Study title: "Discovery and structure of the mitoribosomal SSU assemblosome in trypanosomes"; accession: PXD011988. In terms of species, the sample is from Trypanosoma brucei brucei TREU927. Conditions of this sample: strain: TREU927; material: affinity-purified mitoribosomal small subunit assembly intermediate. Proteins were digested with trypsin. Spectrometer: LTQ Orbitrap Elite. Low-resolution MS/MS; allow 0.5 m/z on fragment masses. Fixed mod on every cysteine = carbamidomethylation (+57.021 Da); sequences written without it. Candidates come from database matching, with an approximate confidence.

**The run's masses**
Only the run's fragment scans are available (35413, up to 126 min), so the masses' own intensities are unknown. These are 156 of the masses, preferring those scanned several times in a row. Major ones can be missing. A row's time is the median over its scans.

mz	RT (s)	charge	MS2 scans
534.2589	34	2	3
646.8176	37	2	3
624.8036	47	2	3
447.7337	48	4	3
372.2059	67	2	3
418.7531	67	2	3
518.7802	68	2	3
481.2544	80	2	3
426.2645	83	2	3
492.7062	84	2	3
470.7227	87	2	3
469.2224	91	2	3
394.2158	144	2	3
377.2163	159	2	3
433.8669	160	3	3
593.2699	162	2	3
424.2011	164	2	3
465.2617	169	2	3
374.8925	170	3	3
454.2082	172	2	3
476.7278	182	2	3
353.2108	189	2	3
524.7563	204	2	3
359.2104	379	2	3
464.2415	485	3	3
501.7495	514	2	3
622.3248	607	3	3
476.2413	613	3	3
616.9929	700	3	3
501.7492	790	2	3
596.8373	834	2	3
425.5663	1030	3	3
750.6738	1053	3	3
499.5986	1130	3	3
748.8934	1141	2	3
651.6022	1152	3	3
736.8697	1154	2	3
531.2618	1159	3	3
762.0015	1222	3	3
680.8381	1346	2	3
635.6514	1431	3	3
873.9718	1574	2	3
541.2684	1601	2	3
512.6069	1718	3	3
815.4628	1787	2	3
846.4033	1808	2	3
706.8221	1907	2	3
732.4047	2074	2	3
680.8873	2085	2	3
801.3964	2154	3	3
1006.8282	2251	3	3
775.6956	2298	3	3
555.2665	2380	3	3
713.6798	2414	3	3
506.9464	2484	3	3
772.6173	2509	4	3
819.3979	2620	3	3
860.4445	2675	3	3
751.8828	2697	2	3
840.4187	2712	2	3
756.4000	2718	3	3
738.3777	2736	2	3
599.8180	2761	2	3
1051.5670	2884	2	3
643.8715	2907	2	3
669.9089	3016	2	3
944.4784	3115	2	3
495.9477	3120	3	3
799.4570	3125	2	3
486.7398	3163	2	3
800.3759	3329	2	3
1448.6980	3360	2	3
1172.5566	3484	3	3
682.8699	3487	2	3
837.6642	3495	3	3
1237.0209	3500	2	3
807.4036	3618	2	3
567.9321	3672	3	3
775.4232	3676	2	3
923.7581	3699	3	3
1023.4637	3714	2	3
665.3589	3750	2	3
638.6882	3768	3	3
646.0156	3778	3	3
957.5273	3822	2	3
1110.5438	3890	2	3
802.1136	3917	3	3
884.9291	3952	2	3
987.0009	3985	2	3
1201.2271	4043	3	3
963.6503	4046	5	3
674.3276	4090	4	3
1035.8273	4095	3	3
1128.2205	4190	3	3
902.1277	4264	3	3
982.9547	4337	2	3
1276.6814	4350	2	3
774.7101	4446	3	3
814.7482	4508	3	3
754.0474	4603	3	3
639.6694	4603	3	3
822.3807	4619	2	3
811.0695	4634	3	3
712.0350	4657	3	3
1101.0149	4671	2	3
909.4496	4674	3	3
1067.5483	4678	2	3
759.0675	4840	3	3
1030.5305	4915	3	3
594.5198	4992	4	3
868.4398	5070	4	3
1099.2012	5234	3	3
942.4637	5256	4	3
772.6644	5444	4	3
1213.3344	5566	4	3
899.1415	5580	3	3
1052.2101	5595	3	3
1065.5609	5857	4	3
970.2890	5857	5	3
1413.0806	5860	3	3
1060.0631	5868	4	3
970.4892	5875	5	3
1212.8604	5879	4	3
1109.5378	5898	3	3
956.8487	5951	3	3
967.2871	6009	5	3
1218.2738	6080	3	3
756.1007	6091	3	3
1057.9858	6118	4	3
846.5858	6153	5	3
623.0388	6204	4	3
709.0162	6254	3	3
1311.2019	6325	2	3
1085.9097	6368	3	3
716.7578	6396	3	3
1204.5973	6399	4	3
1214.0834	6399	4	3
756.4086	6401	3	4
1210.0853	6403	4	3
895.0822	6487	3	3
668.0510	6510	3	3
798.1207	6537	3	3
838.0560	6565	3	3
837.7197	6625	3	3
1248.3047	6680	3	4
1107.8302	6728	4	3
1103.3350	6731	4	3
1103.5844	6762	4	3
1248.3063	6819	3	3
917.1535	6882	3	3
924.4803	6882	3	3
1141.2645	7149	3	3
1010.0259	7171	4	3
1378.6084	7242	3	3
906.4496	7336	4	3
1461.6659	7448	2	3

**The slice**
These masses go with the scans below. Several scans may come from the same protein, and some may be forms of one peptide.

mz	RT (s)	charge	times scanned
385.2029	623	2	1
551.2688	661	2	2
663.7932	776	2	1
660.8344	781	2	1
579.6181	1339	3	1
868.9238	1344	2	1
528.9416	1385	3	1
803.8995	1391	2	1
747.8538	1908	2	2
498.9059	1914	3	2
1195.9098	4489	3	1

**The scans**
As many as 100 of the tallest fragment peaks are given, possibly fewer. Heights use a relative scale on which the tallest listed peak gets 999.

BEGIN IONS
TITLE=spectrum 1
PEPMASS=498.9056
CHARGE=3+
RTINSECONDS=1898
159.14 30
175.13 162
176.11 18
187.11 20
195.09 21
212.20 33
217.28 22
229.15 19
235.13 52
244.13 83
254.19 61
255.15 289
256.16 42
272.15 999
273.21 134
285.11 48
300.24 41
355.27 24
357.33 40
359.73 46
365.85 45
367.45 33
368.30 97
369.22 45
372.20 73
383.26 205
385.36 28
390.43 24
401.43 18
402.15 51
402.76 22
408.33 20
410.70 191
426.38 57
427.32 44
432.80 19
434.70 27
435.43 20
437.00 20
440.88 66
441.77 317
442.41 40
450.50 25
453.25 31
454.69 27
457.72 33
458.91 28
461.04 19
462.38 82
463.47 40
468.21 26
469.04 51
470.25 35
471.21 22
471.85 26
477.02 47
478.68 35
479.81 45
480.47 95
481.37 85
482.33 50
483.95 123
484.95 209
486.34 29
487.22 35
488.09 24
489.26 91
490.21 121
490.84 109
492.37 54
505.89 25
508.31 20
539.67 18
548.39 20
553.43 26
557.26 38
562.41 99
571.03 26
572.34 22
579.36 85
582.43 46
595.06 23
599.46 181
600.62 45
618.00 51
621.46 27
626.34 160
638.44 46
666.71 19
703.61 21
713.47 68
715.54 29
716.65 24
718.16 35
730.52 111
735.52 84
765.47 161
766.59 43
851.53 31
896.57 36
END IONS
Plausible peptides:
* KGDDYWMNLQPK, 99%
From: 30S Ribosomal protein S17, putative (Tb09.211.2580, Q38DP8)
Assigned peaks:
mz,ion
383.26,b6++
599.46,y5+
765.47,b6+
626.34,b10++
730.52,y6+
562.41,b9++ or b5-NH3+
579.36,b5+
244.13,y2+
600.62,y5+ M+1
766.59,b6+ M+1
896.57,b7+
159.14,Imm-W

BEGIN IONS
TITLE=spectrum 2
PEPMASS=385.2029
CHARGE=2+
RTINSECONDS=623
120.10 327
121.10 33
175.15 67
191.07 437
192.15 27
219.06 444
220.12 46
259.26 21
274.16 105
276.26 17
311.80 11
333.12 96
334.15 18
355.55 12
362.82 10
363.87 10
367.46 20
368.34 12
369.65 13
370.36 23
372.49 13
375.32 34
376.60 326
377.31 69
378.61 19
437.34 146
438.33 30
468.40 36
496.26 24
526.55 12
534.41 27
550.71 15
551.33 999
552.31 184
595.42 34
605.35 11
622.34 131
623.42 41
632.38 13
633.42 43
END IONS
Plausible peptides:
* AFFAGTR, 85%
* another sequence or form, 15%
From: Right handed beta helix domain-containing protein (Tb03.48O8.200, Q582X4)
Assigned peaks:
mz,ion
551.33,y5+
219.06,b2+
191.07,a2+
120.10,Imm-F
376.60,precursor-H2O++
552.31,y5+ M+1
437.34,b4+
333.12,y3+
175.15,y1+
595.42,b6+
438.33,b4+ M+1
534.41,y5-NH3+
259.26,y2-NH3+

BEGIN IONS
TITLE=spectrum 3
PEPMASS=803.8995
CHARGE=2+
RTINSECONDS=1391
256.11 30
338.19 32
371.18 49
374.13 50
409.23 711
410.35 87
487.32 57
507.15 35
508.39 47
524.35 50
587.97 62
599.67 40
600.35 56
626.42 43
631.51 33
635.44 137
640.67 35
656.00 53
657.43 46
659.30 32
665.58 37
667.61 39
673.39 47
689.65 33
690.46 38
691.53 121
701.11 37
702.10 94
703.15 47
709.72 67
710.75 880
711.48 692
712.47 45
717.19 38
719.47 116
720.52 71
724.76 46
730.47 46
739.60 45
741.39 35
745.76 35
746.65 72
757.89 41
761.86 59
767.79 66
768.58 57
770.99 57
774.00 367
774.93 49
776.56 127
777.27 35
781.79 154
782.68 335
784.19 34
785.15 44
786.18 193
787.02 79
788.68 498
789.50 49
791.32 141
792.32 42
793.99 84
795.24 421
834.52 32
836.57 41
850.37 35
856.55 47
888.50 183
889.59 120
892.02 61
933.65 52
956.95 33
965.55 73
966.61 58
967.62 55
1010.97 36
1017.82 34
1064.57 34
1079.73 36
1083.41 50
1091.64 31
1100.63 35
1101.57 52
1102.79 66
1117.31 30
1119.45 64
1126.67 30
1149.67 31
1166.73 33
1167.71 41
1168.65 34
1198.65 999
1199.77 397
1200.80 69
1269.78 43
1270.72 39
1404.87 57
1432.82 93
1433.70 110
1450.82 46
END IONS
Plausible peptides:
* LAAAIQEHVQDAYR and a sodium ion in place of a proton (+21.982 Da), position not fixed by the fragments, 90%
From: 30S Ribosomal protein S17, putative (Tb09.211.2580, Q38DP8)
Assigned peaks:
mz,ion
1198.65,b11+
409.23,y3+
795.24,precursor-H2O++
1199.77,b11+ M+1
888.50,y7+
635.44,b12++ or y5-NH3+
691.53,a7+
889.59,y7+ M+1
719.47,b7+
1432.82,b13+
410.35,y3+ M+1
524.35,y4+
856.55,b8+
1269.78,b12+
1270.72,b12+ M+1
338.19,y2+

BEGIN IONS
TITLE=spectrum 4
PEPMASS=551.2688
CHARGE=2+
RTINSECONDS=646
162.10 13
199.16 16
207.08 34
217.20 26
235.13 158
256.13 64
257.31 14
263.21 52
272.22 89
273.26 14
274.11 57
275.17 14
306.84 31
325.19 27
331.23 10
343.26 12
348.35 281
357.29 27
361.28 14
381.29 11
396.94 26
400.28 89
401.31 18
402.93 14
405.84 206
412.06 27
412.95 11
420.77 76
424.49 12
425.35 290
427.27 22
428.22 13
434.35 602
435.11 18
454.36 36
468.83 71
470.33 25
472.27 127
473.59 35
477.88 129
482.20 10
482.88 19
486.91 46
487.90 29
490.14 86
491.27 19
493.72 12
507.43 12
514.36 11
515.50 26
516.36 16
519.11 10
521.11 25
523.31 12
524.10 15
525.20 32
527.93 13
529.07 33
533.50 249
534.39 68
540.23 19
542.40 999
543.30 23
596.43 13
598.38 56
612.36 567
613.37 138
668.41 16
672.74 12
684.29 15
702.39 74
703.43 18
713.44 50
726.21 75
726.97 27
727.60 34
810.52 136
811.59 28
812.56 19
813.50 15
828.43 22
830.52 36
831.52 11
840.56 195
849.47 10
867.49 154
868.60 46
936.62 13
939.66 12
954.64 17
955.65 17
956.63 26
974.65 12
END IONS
Plausible peptides:
* FSGPTPDQPR, 99%
From: 30S Ribosomal protein S17, putative (Tb09.211.2580, Q38DP8)
Assigned peaks:
mz,ion
542.40,precursor-H2O++
434.35,y8++
612.36,y5+
425.35,y8-H2O++
348.35,y6-H2O++
405.84,y7++
235.13,b2+
867.49,y8+
613.37,y5+ M+1
810.52,y7+
477.88,y9++
472.27,b5-H2O+
272.22,y2+
400.28,y3+
490.14,b5+
702.39,b7+
274.11,b3-H2O+
713.44,y6+
868.60,y8+ M+1
830.52,b8+
207.08,a2+
306.84,y5++
811.59,y7+ M+1
357.29,y6++
217.20,b2-H2O+
491.27,b5+ M+1
401.31,y3+ M+1
703.43,b7+ M+1
831.52,b8+ M+1

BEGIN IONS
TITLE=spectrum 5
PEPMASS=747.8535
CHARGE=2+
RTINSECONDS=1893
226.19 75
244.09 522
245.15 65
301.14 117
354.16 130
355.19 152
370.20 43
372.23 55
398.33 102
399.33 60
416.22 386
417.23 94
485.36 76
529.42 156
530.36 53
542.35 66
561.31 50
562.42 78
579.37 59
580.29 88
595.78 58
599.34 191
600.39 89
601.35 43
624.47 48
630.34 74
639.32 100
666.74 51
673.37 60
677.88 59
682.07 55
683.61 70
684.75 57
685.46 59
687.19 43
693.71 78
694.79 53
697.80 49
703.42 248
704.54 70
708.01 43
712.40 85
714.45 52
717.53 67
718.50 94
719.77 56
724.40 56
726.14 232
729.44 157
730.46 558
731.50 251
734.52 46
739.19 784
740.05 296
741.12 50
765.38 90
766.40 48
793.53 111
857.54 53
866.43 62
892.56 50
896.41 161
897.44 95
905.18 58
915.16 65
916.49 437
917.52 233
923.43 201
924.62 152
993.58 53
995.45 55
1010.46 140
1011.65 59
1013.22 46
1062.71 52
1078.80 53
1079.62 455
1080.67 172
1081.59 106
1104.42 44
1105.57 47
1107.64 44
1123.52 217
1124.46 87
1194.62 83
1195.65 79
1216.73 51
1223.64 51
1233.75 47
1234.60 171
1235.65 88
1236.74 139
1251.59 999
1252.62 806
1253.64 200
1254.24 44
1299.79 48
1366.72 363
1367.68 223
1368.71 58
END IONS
Same neutral mass as scan 1, at another charge and at about the same time. Shared peaks include that scan's b5+, b6+, b7+, y2+, y5+ and y6+.
Plausible peptides:
* KGDDYWMNLQPK, 99%
From: 30S Ribosomal protein S17, putative (Tb09.211.2580, Q38DP8)
Assigned peaks:
mz,ion
1251.59,b10+
1252.62,b10+ M+1
739.19,precursor-H2O++
730.46,y6+
244.09,y2+
1079.62,y8+
916.49,y7+
416.22,b4+
1366.72,y11+
731.50,y6+ M+1
917.52,y7+ M+1
1367.68,y11+ M+1
1123.52,b9+
599.34,y5+
1080.67,y8+ M+1
1234.60,b10-NH3+
896.41,b7+
355.19,y3-NH3+
1010.46,b8+
354.16,y3-H2O+
301.14,b3+
398.33,b4-H2O+
897.44,b7+ M+1
417.23,b4+ M+1
765.38,b6+
600.39,y5+ M+1
1235.65,b10-NH3+ M+1
1124.46,b9+ M+1
712.40,y6-H2O+
1194.62,y9+
1195.65,y9+ M+1
485.36,y4+
226.19,y2-H2O+
1011.65,b8+ M+1
579.37,b5+
372.23,y3+
561.31,b5-H2O+
766.40,b6+ M+1
1105.57,b9-H2O+

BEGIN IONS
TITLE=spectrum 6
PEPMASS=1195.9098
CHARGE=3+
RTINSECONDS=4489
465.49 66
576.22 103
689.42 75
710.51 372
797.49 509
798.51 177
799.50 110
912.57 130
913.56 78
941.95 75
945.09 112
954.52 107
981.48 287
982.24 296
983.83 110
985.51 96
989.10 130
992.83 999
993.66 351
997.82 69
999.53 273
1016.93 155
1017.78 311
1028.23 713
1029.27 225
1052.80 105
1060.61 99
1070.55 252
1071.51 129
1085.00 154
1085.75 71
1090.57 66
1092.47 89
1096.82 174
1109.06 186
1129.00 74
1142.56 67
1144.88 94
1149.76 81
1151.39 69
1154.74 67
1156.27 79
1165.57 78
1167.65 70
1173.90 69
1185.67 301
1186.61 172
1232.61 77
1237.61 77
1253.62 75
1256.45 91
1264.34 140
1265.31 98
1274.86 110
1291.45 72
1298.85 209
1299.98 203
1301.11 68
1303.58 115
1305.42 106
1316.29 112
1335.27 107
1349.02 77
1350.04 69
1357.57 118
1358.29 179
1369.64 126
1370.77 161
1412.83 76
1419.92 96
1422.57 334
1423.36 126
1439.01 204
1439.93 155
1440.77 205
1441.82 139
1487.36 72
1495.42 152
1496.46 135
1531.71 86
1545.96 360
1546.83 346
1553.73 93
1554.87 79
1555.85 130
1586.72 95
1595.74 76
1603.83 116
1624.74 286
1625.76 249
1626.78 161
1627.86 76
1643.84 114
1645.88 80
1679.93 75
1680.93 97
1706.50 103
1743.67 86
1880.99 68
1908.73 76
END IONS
Plausible peptides: unknown

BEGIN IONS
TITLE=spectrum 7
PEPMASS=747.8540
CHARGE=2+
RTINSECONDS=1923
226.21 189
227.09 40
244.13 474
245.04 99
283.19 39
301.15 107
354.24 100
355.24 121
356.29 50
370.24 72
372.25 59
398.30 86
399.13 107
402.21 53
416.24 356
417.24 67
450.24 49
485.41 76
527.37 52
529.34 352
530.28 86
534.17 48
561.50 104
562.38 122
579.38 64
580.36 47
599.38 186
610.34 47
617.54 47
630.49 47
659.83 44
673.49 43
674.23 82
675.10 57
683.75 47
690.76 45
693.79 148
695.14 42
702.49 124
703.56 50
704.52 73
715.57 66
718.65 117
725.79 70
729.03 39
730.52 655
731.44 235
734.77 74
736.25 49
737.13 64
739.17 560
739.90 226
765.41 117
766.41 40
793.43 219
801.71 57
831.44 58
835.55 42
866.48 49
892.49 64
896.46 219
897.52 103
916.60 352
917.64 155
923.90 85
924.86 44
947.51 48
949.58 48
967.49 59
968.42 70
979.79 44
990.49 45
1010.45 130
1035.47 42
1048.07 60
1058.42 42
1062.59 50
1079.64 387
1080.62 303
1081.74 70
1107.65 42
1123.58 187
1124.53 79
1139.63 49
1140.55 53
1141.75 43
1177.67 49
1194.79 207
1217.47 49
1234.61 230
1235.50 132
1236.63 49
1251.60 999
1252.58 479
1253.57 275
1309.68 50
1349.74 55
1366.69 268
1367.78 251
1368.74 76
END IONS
The same precursor as scan 5. The peaks in common include that scan's y3+, y4+, y5+, y6+, y7+, y8+, y9+ and y11+.
Plausible peptides:
* KGDDYWMNLQPK, 99%
From: 30S Ribosomal protein S17, putative (Tb09.211.2580, Q38DP8)
Assigned peaks:
mz,ion
1251.60,b10+
730.52,y6+
739.17,precursor-H2O++
1252.58,b10+ M+1
244.13,y2+
1079.64,y8+
416.24,b4+
916.60,y7+
1080.62,y8+ M+1
1366.69,y11+
1367.78,y11+ M+1
731.44,y6+ M+1
1234.61,b10-NH3+
896.46,b7+
1194.79,y9+
226.21,y2-H2O+
1123.58,b9+
599.38,y5+
917.64,y7+ M+1
1235.50,b10-NH3+ M+1
1010.45,b8+
562.38,b5-NH3+ or b9++
355.24,y3-NH3+
765.41,b6+
399.13,b4-NH3+
301.15,b3+
897.52,b7+ M+1
354.24,y3-H2O+
398.30,b4-H2O+
1124.53,b9+ M+1
485.41,y4+
417.24,b4+ M+1
579.38,b5+
372.25,y3+
1349.74,y11-NH3+
1062.59,y8-NH3+
1309.68,y10+
1177.67,y9-NH3+
766.41,b6+ M+1
283.19,b3-H2O+

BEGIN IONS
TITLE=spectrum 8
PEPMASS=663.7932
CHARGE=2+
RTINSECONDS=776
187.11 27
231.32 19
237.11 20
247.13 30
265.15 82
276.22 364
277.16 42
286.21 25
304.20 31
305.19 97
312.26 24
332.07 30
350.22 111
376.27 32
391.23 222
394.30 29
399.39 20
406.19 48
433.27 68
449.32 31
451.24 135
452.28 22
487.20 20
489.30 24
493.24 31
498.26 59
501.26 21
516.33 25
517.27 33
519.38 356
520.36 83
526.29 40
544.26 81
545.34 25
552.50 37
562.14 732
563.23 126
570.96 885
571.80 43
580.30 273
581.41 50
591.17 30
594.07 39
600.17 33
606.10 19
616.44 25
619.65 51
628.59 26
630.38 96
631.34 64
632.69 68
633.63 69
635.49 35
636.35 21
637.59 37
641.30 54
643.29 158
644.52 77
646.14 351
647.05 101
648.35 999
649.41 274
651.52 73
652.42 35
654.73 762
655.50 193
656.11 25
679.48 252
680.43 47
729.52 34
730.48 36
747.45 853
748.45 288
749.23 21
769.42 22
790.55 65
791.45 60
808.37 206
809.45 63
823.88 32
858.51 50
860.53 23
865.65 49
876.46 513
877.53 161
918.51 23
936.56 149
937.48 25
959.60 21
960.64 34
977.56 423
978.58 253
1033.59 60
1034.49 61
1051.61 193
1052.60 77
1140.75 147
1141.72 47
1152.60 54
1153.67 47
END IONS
Plausible peptides:
* GEYTEVEQDTR, 99%
From: 30S Ribosomal protein S17, putative (Tb09.211.2580, Q38DP8)
Assigned peaks:
mz,ion
648.35,y5+
570.96,y9++
747.45,y6+
654.73,precursor-H2O++
876.46,y7+
977.56,y8+
276.22,y2+
519.38,y4+
748.45,y6+ M+1
649.41,y5+ M+1
580.30,b5+
978.58,y8+ M+1
679.48,b6+
391.23,y3+
808.37,b7+
1051.61,b9+
877.53,y7+ M+1
936.56,b8+
1140.75,y9+
451.24,b4+
350.22,b3+
630.38,y5-H2O+
520.36,y4+ M+1
1052.60,b9+ M+1
433.27,b4-H2O+
809.45,b7+ M+1
1034.49,b9-NH3+
1152.60,b10+
581.41,b5+ M+1
858.51,y7-H2O+
680.43,b6+ M+1
1141.72,y9+ M+1
1153.67,b10+ M+1
730.48,y6-NH3+
729.52,y6-H2O+
187.11,b2+
937.48,b8+ M+1
918.51,b8-H2O+
452.28,b4+ M+1
959.60,y8-H2O+

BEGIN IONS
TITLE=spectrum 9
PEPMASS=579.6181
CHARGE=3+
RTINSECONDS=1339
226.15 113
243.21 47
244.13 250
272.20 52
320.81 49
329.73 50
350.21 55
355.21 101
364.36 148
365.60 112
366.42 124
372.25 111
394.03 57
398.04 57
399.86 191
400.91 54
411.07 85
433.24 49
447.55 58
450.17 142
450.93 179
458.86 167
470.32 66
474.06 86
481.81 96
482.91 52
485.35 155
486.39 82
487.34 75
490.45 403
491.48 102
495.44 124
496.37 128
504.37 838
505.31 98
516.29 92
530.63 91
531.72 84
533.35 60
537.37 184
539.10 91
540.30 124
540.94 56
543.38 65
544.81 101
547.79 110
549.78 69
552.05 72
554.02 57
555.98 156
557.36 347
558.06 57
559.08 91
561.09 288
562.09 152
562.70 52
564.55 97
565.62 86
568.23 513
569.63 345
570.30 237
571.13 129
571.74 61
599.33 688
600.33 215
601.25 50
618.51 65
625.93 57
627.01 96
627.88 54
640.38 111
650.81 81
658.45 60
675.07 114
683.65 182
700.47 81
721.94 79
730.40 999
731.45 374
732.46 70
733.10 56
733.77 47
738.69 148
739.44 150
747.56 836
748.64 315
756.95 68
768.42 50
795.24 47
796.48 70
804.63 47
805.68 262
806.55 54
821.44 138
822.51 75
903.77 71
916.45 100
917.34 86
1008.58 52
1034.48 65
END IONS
Against scan 1, this peptide measures about 242.14 Da heavier. Shared peaks include scan 1's y2+, y5+ and y6+. Moved by the same mass, divided by the ion's charge: scan 1's b5+ to 821.44 (b7+ here), b6++ to 504.37 (b8++ here), b10++ to 747.56 (b12++ here).
Plausible peptides:
* NKKGDDYWMNLQPK, 99%
From: 30S Ribosomal protein S17, putative (Tb09.211.2580, Q38DP8)
Assigned peaks:
mz,ion
730.40,y6+
504.37,b8++
747.56,b12++
599.33,y5+
731.45,y6+ M+1
569.63,b9++
244.13,y2+
600.33,y5+ M+1
683.65,b11++ or y11++
458.86,y7++
485.35,y4+
821.44,b7+
540.30,y8++
226.15,b2-NH3+ or y2-H2O+
640.38,b6-H2O+
372.25,y3+
355.21,y3-NH3+
916.45,y7+
627.01,b10++
822.51,b7+ M+1
543.38,b5+
658.45,b6+

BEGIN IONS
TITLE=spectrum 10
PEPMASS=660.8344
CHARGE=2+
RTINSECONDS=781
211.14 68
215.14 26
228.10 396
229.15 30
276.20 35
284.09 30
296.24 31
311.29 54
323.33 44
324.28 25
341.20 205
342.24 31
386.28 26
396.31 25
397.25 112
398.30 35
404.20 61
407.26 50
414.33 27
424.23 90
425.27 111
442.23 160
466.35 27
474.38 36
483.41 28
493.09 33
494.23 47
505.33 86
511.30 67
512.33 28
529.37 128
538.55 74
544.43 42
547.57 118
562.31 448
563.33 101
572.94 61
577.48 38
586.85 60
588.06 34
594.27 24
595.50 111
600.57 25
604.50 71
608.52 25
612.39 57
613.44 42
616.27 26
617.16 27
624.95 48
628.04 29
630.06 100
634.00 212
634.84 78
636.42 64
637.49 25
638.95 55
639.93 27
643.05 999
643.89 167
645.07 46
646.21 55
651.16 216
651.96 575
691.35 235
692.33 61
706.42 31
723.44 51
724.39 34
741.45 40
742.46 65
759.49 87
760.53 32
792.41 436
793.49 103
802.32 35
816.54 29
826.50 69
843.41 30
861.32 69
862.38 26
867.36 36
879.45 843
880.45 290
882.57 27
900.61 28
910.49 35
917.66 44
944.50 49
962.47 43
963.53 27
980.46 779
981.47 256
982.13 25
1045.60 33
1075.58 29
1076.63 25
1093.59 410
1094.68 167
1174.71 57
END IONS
Plausible peptides:
* LNLTSTEGTQEK, 99%
From: 30S Ribosomal protein S17, putative (Tb09.211.2580, Q38DP8)
Assigned peaks:
mz,ion
879.45,y8+
980.46,y9+
651.96,precursor-H2O++
562.31,y5+
792.41,y7+
1093.59,y10+
228.10,b2+
880.45,y8+ M+1
981.47,y9+ M+1
691.35,y6+
341.20,b3+
1094.68,y10+ M+1
442.23,b4+
529.37,b5+
547.57,y10++
425.27,b4-NH3+
595.50,y11-H2O++
793.49,y7+ M+1
563.33,y5+ M+1
424.23,b4-H2O+
759.49,b7+
505.33,y4+
211.14,b2-NH3+
511.30,b5-H2O+
742.46,b7-NH3+
692.33,y6+ M+1
404.20,y3+
1174.71,b11+
612.39,b6-H2O+
323.33,b3-H2O+
962.47,y9-H2O+
741.45,b7-H2O+
276.20,y2+
1045.60,b10+
760.53,b7+ M+1
816.54,b8+
1075.58,y10-H2O+
414.33,a4+
386.28,y3-H2O+

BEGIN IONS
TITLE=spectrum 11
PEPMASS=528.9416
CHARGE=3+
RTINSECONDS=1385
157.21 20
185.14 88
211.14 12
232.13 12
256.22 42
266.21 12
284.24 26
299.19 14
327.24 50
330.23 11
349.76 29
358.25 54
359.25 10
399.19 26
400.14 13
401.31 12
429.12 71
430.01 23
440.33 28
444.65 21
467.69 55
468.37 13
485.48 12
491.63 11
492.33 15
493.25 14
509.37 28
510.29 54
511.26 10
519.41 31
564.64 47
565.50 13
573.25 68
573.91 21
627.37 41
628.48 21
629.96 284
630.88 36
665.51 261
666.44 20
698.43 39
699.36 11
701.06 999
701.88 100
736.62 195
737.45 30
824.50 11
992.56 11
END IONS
Plausible peptides:
* LAAAIQEHVQDAYR, 99%
From: 30S Ribosomal protein S17, putative (Tb09.211.2580, Q38DP8)
Assigned peaks:
mz,ion
701.06,y12++
629.96,y10++
665.51,y11++
736.62,y13++
185.14,b2+
573.25,y9++
327.24,b4+
256.22,b3+
440.33,b5+
509.37,y8++

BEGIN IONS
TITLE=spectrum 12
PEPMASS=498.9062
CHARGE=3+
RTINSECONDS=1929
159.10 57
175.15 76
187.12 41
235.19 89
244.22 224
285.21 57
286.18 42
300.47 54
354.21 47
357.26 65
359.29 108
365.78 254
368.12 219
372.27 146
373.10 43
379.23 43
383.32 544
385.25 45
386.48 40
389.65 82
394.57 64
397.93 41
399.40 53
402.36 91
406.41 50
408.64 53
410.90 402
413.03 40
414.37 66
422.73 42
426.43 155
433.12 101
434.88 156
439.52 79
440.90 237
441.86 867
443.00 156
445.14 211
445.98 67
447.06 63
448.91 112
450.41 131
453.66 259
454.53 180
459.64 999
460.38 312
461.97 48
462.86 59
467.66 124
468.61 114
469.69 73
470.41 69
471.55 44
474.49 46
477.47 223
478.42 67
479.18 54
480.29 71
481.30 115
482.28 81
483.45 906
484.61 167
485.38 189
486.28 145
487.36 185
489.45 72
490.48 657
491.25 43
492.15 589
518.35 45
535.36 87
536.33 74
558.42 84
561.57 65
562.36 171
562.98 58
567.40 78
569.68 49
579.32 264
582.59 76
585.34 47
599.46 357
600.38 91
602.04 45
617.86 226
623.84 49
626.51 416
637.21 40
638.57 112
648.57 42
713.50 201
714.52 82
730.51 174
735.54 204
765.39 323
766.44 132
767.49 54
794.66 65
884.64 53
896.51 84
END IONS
The same precursor as scan 1. Recurring here: scan 1's b5+, b6+, b6++, b7+, b10++, y2+, y5+ and y6+.
Plausible peptides:
* KGDDYWMNLQPK, 99%
From: 30S Ribosomal protein S17, putative (Tb09.211.2580, Q38DP8)
Assigned peaks:
mz,ion
383.32,b6++
626.51,b10++
599.46,y5+
765.39,b6+
579.32,b5+
365.78,y6++
244.22,y2+
485.38,y4+
730.51,y6+
562.36,b9++ or b5-NH3+
372.27,y3+
766.44,b6+ M+1
448.91,b7++
600.38,y5+ M+1
896.51,b7+
159.10,Imm-W
373.10,y3+ M+1

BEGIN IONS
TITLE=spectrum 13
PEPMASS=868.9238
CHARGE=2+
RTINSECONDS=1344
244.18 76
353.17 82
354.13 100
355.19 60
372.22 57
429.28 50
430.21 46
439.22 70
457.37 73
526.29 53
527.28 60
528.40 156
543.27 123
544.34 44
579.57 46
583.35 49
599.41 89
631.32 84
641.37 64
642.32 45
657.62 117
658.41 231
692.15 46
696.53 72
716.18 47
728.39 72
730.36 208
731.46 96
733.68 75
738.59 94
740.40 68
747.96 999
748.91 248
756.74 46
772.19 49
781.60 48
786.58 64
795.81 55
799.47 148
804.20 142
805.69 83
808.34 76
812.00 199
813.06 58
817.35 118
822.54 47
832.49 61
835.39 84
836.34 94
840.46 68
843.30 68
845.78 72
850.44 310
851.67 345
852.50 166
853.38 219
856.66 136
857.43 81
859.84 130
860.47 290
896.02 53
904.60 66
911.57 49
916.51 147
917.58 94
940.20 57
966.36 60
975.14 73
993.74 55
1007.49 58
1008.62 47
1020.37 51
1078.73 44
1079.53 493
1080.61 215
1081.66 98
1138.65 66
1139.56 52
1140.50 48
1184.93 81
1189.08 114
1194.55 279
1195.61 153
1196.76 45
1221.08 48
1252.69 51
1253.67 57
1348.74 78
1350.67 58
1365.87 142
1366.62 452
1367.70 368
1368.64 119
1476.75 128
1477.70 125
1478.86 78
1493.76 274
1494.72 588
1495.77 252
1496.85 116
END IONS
The same neutral mass as scan 9, in a different charge state and at about the same time. Shared peaks include scan 9's b5+, b6+, y2+, y3+, y5+, y6+ and y7+.
Plausible peptides:
* NKKGDDYWMNLQPK, 99%
From: 30S Ribosomal protein S17, putative (Tb09.211.2580, Q38DP8)
Assigned peaks:
mz,ion
747.96,y12++
1494.72,y12+
1079.53,y8+
1366.62,y11+
1367.70,y11+ M+1
1194.55,y9+
1493.76,b12+
1495.77,y12+ M+1
658.41,b6+
1080.61,y8+ M+1
730.36,y6+
812.00,y13++
1195.61,y9+ M+1
916.51,y7+
859.84,precursor-H2O++
1476.75,y12-H2O+ or b12-NH3+
543.27,b5+
354.13,b3-NH3+ or y3-H2O+
731.46,y6+ M+1
917.58,y7+ M+1
599.41,y5+
353.17,b3-H2O+
244.18,y2+
1138.65,b9+
641.37,b6-NH3+
1007.49,b8+
372.22,y3+
526.29,b5-NH3+
1139.56,b9+ M+1
1252.69,b10+
1008.62,b8+ M+1
544.34,b5+ M+1

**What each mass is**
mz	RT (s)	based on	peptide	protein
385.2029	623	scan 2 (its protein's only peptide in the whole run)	AFFAGTR	Tb03.48O8.200 (rests on one peptide)
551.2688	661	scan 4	FSGPTPDQPR	30S Ribosomal protein S17, putative (Q38DP8)
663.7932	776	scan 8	GEYTEVEQDTR	30S Ribosomal protein S17, putative (Q38DP8)
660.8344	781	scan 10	LNLTSTEGTQEK	30S Ribosomal protein S17, putative (Q38DP8)
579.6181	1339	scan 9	NKKGDDYWMNLQPK	30S Ribosomal protein S17, putative (Q38DP8)
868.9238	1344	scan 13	NKKGDDYWMNLQPK	30S Ribosomal protein S17, putative (Q38DP8)
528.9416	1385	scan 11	LAAAIQEHVQDAYR	30S Ribosomal protein S17, putative (Q38DP8)
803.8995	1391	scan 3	LAAAIQEHVQDAYR and a sodium ion in place of a proton (+21.982 Da), position not fixed by the fragments	30S Ribosomal protein S17, putative (Q38DP8)
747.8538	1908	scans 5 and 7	KGDDYWMNLQPK	30S Ribosomal protein S17, putative (Q38DP8)
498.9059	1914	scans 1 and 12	KGDDYWMNLQPK	30S Ribosomal protein S17, putative (Q38DP8)
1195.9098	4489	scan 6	unlabelled	-

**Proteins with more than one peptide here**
- Scans 1, 3, 4, 5, 7, 8, 9, 10, 11, 12 and 13: 6 peptides of 30S Ribosomal protein S17, putative (Tb09.211.2580, Q38DP8). These scans cover residues 198-233 and 271-295 of its 307 residues.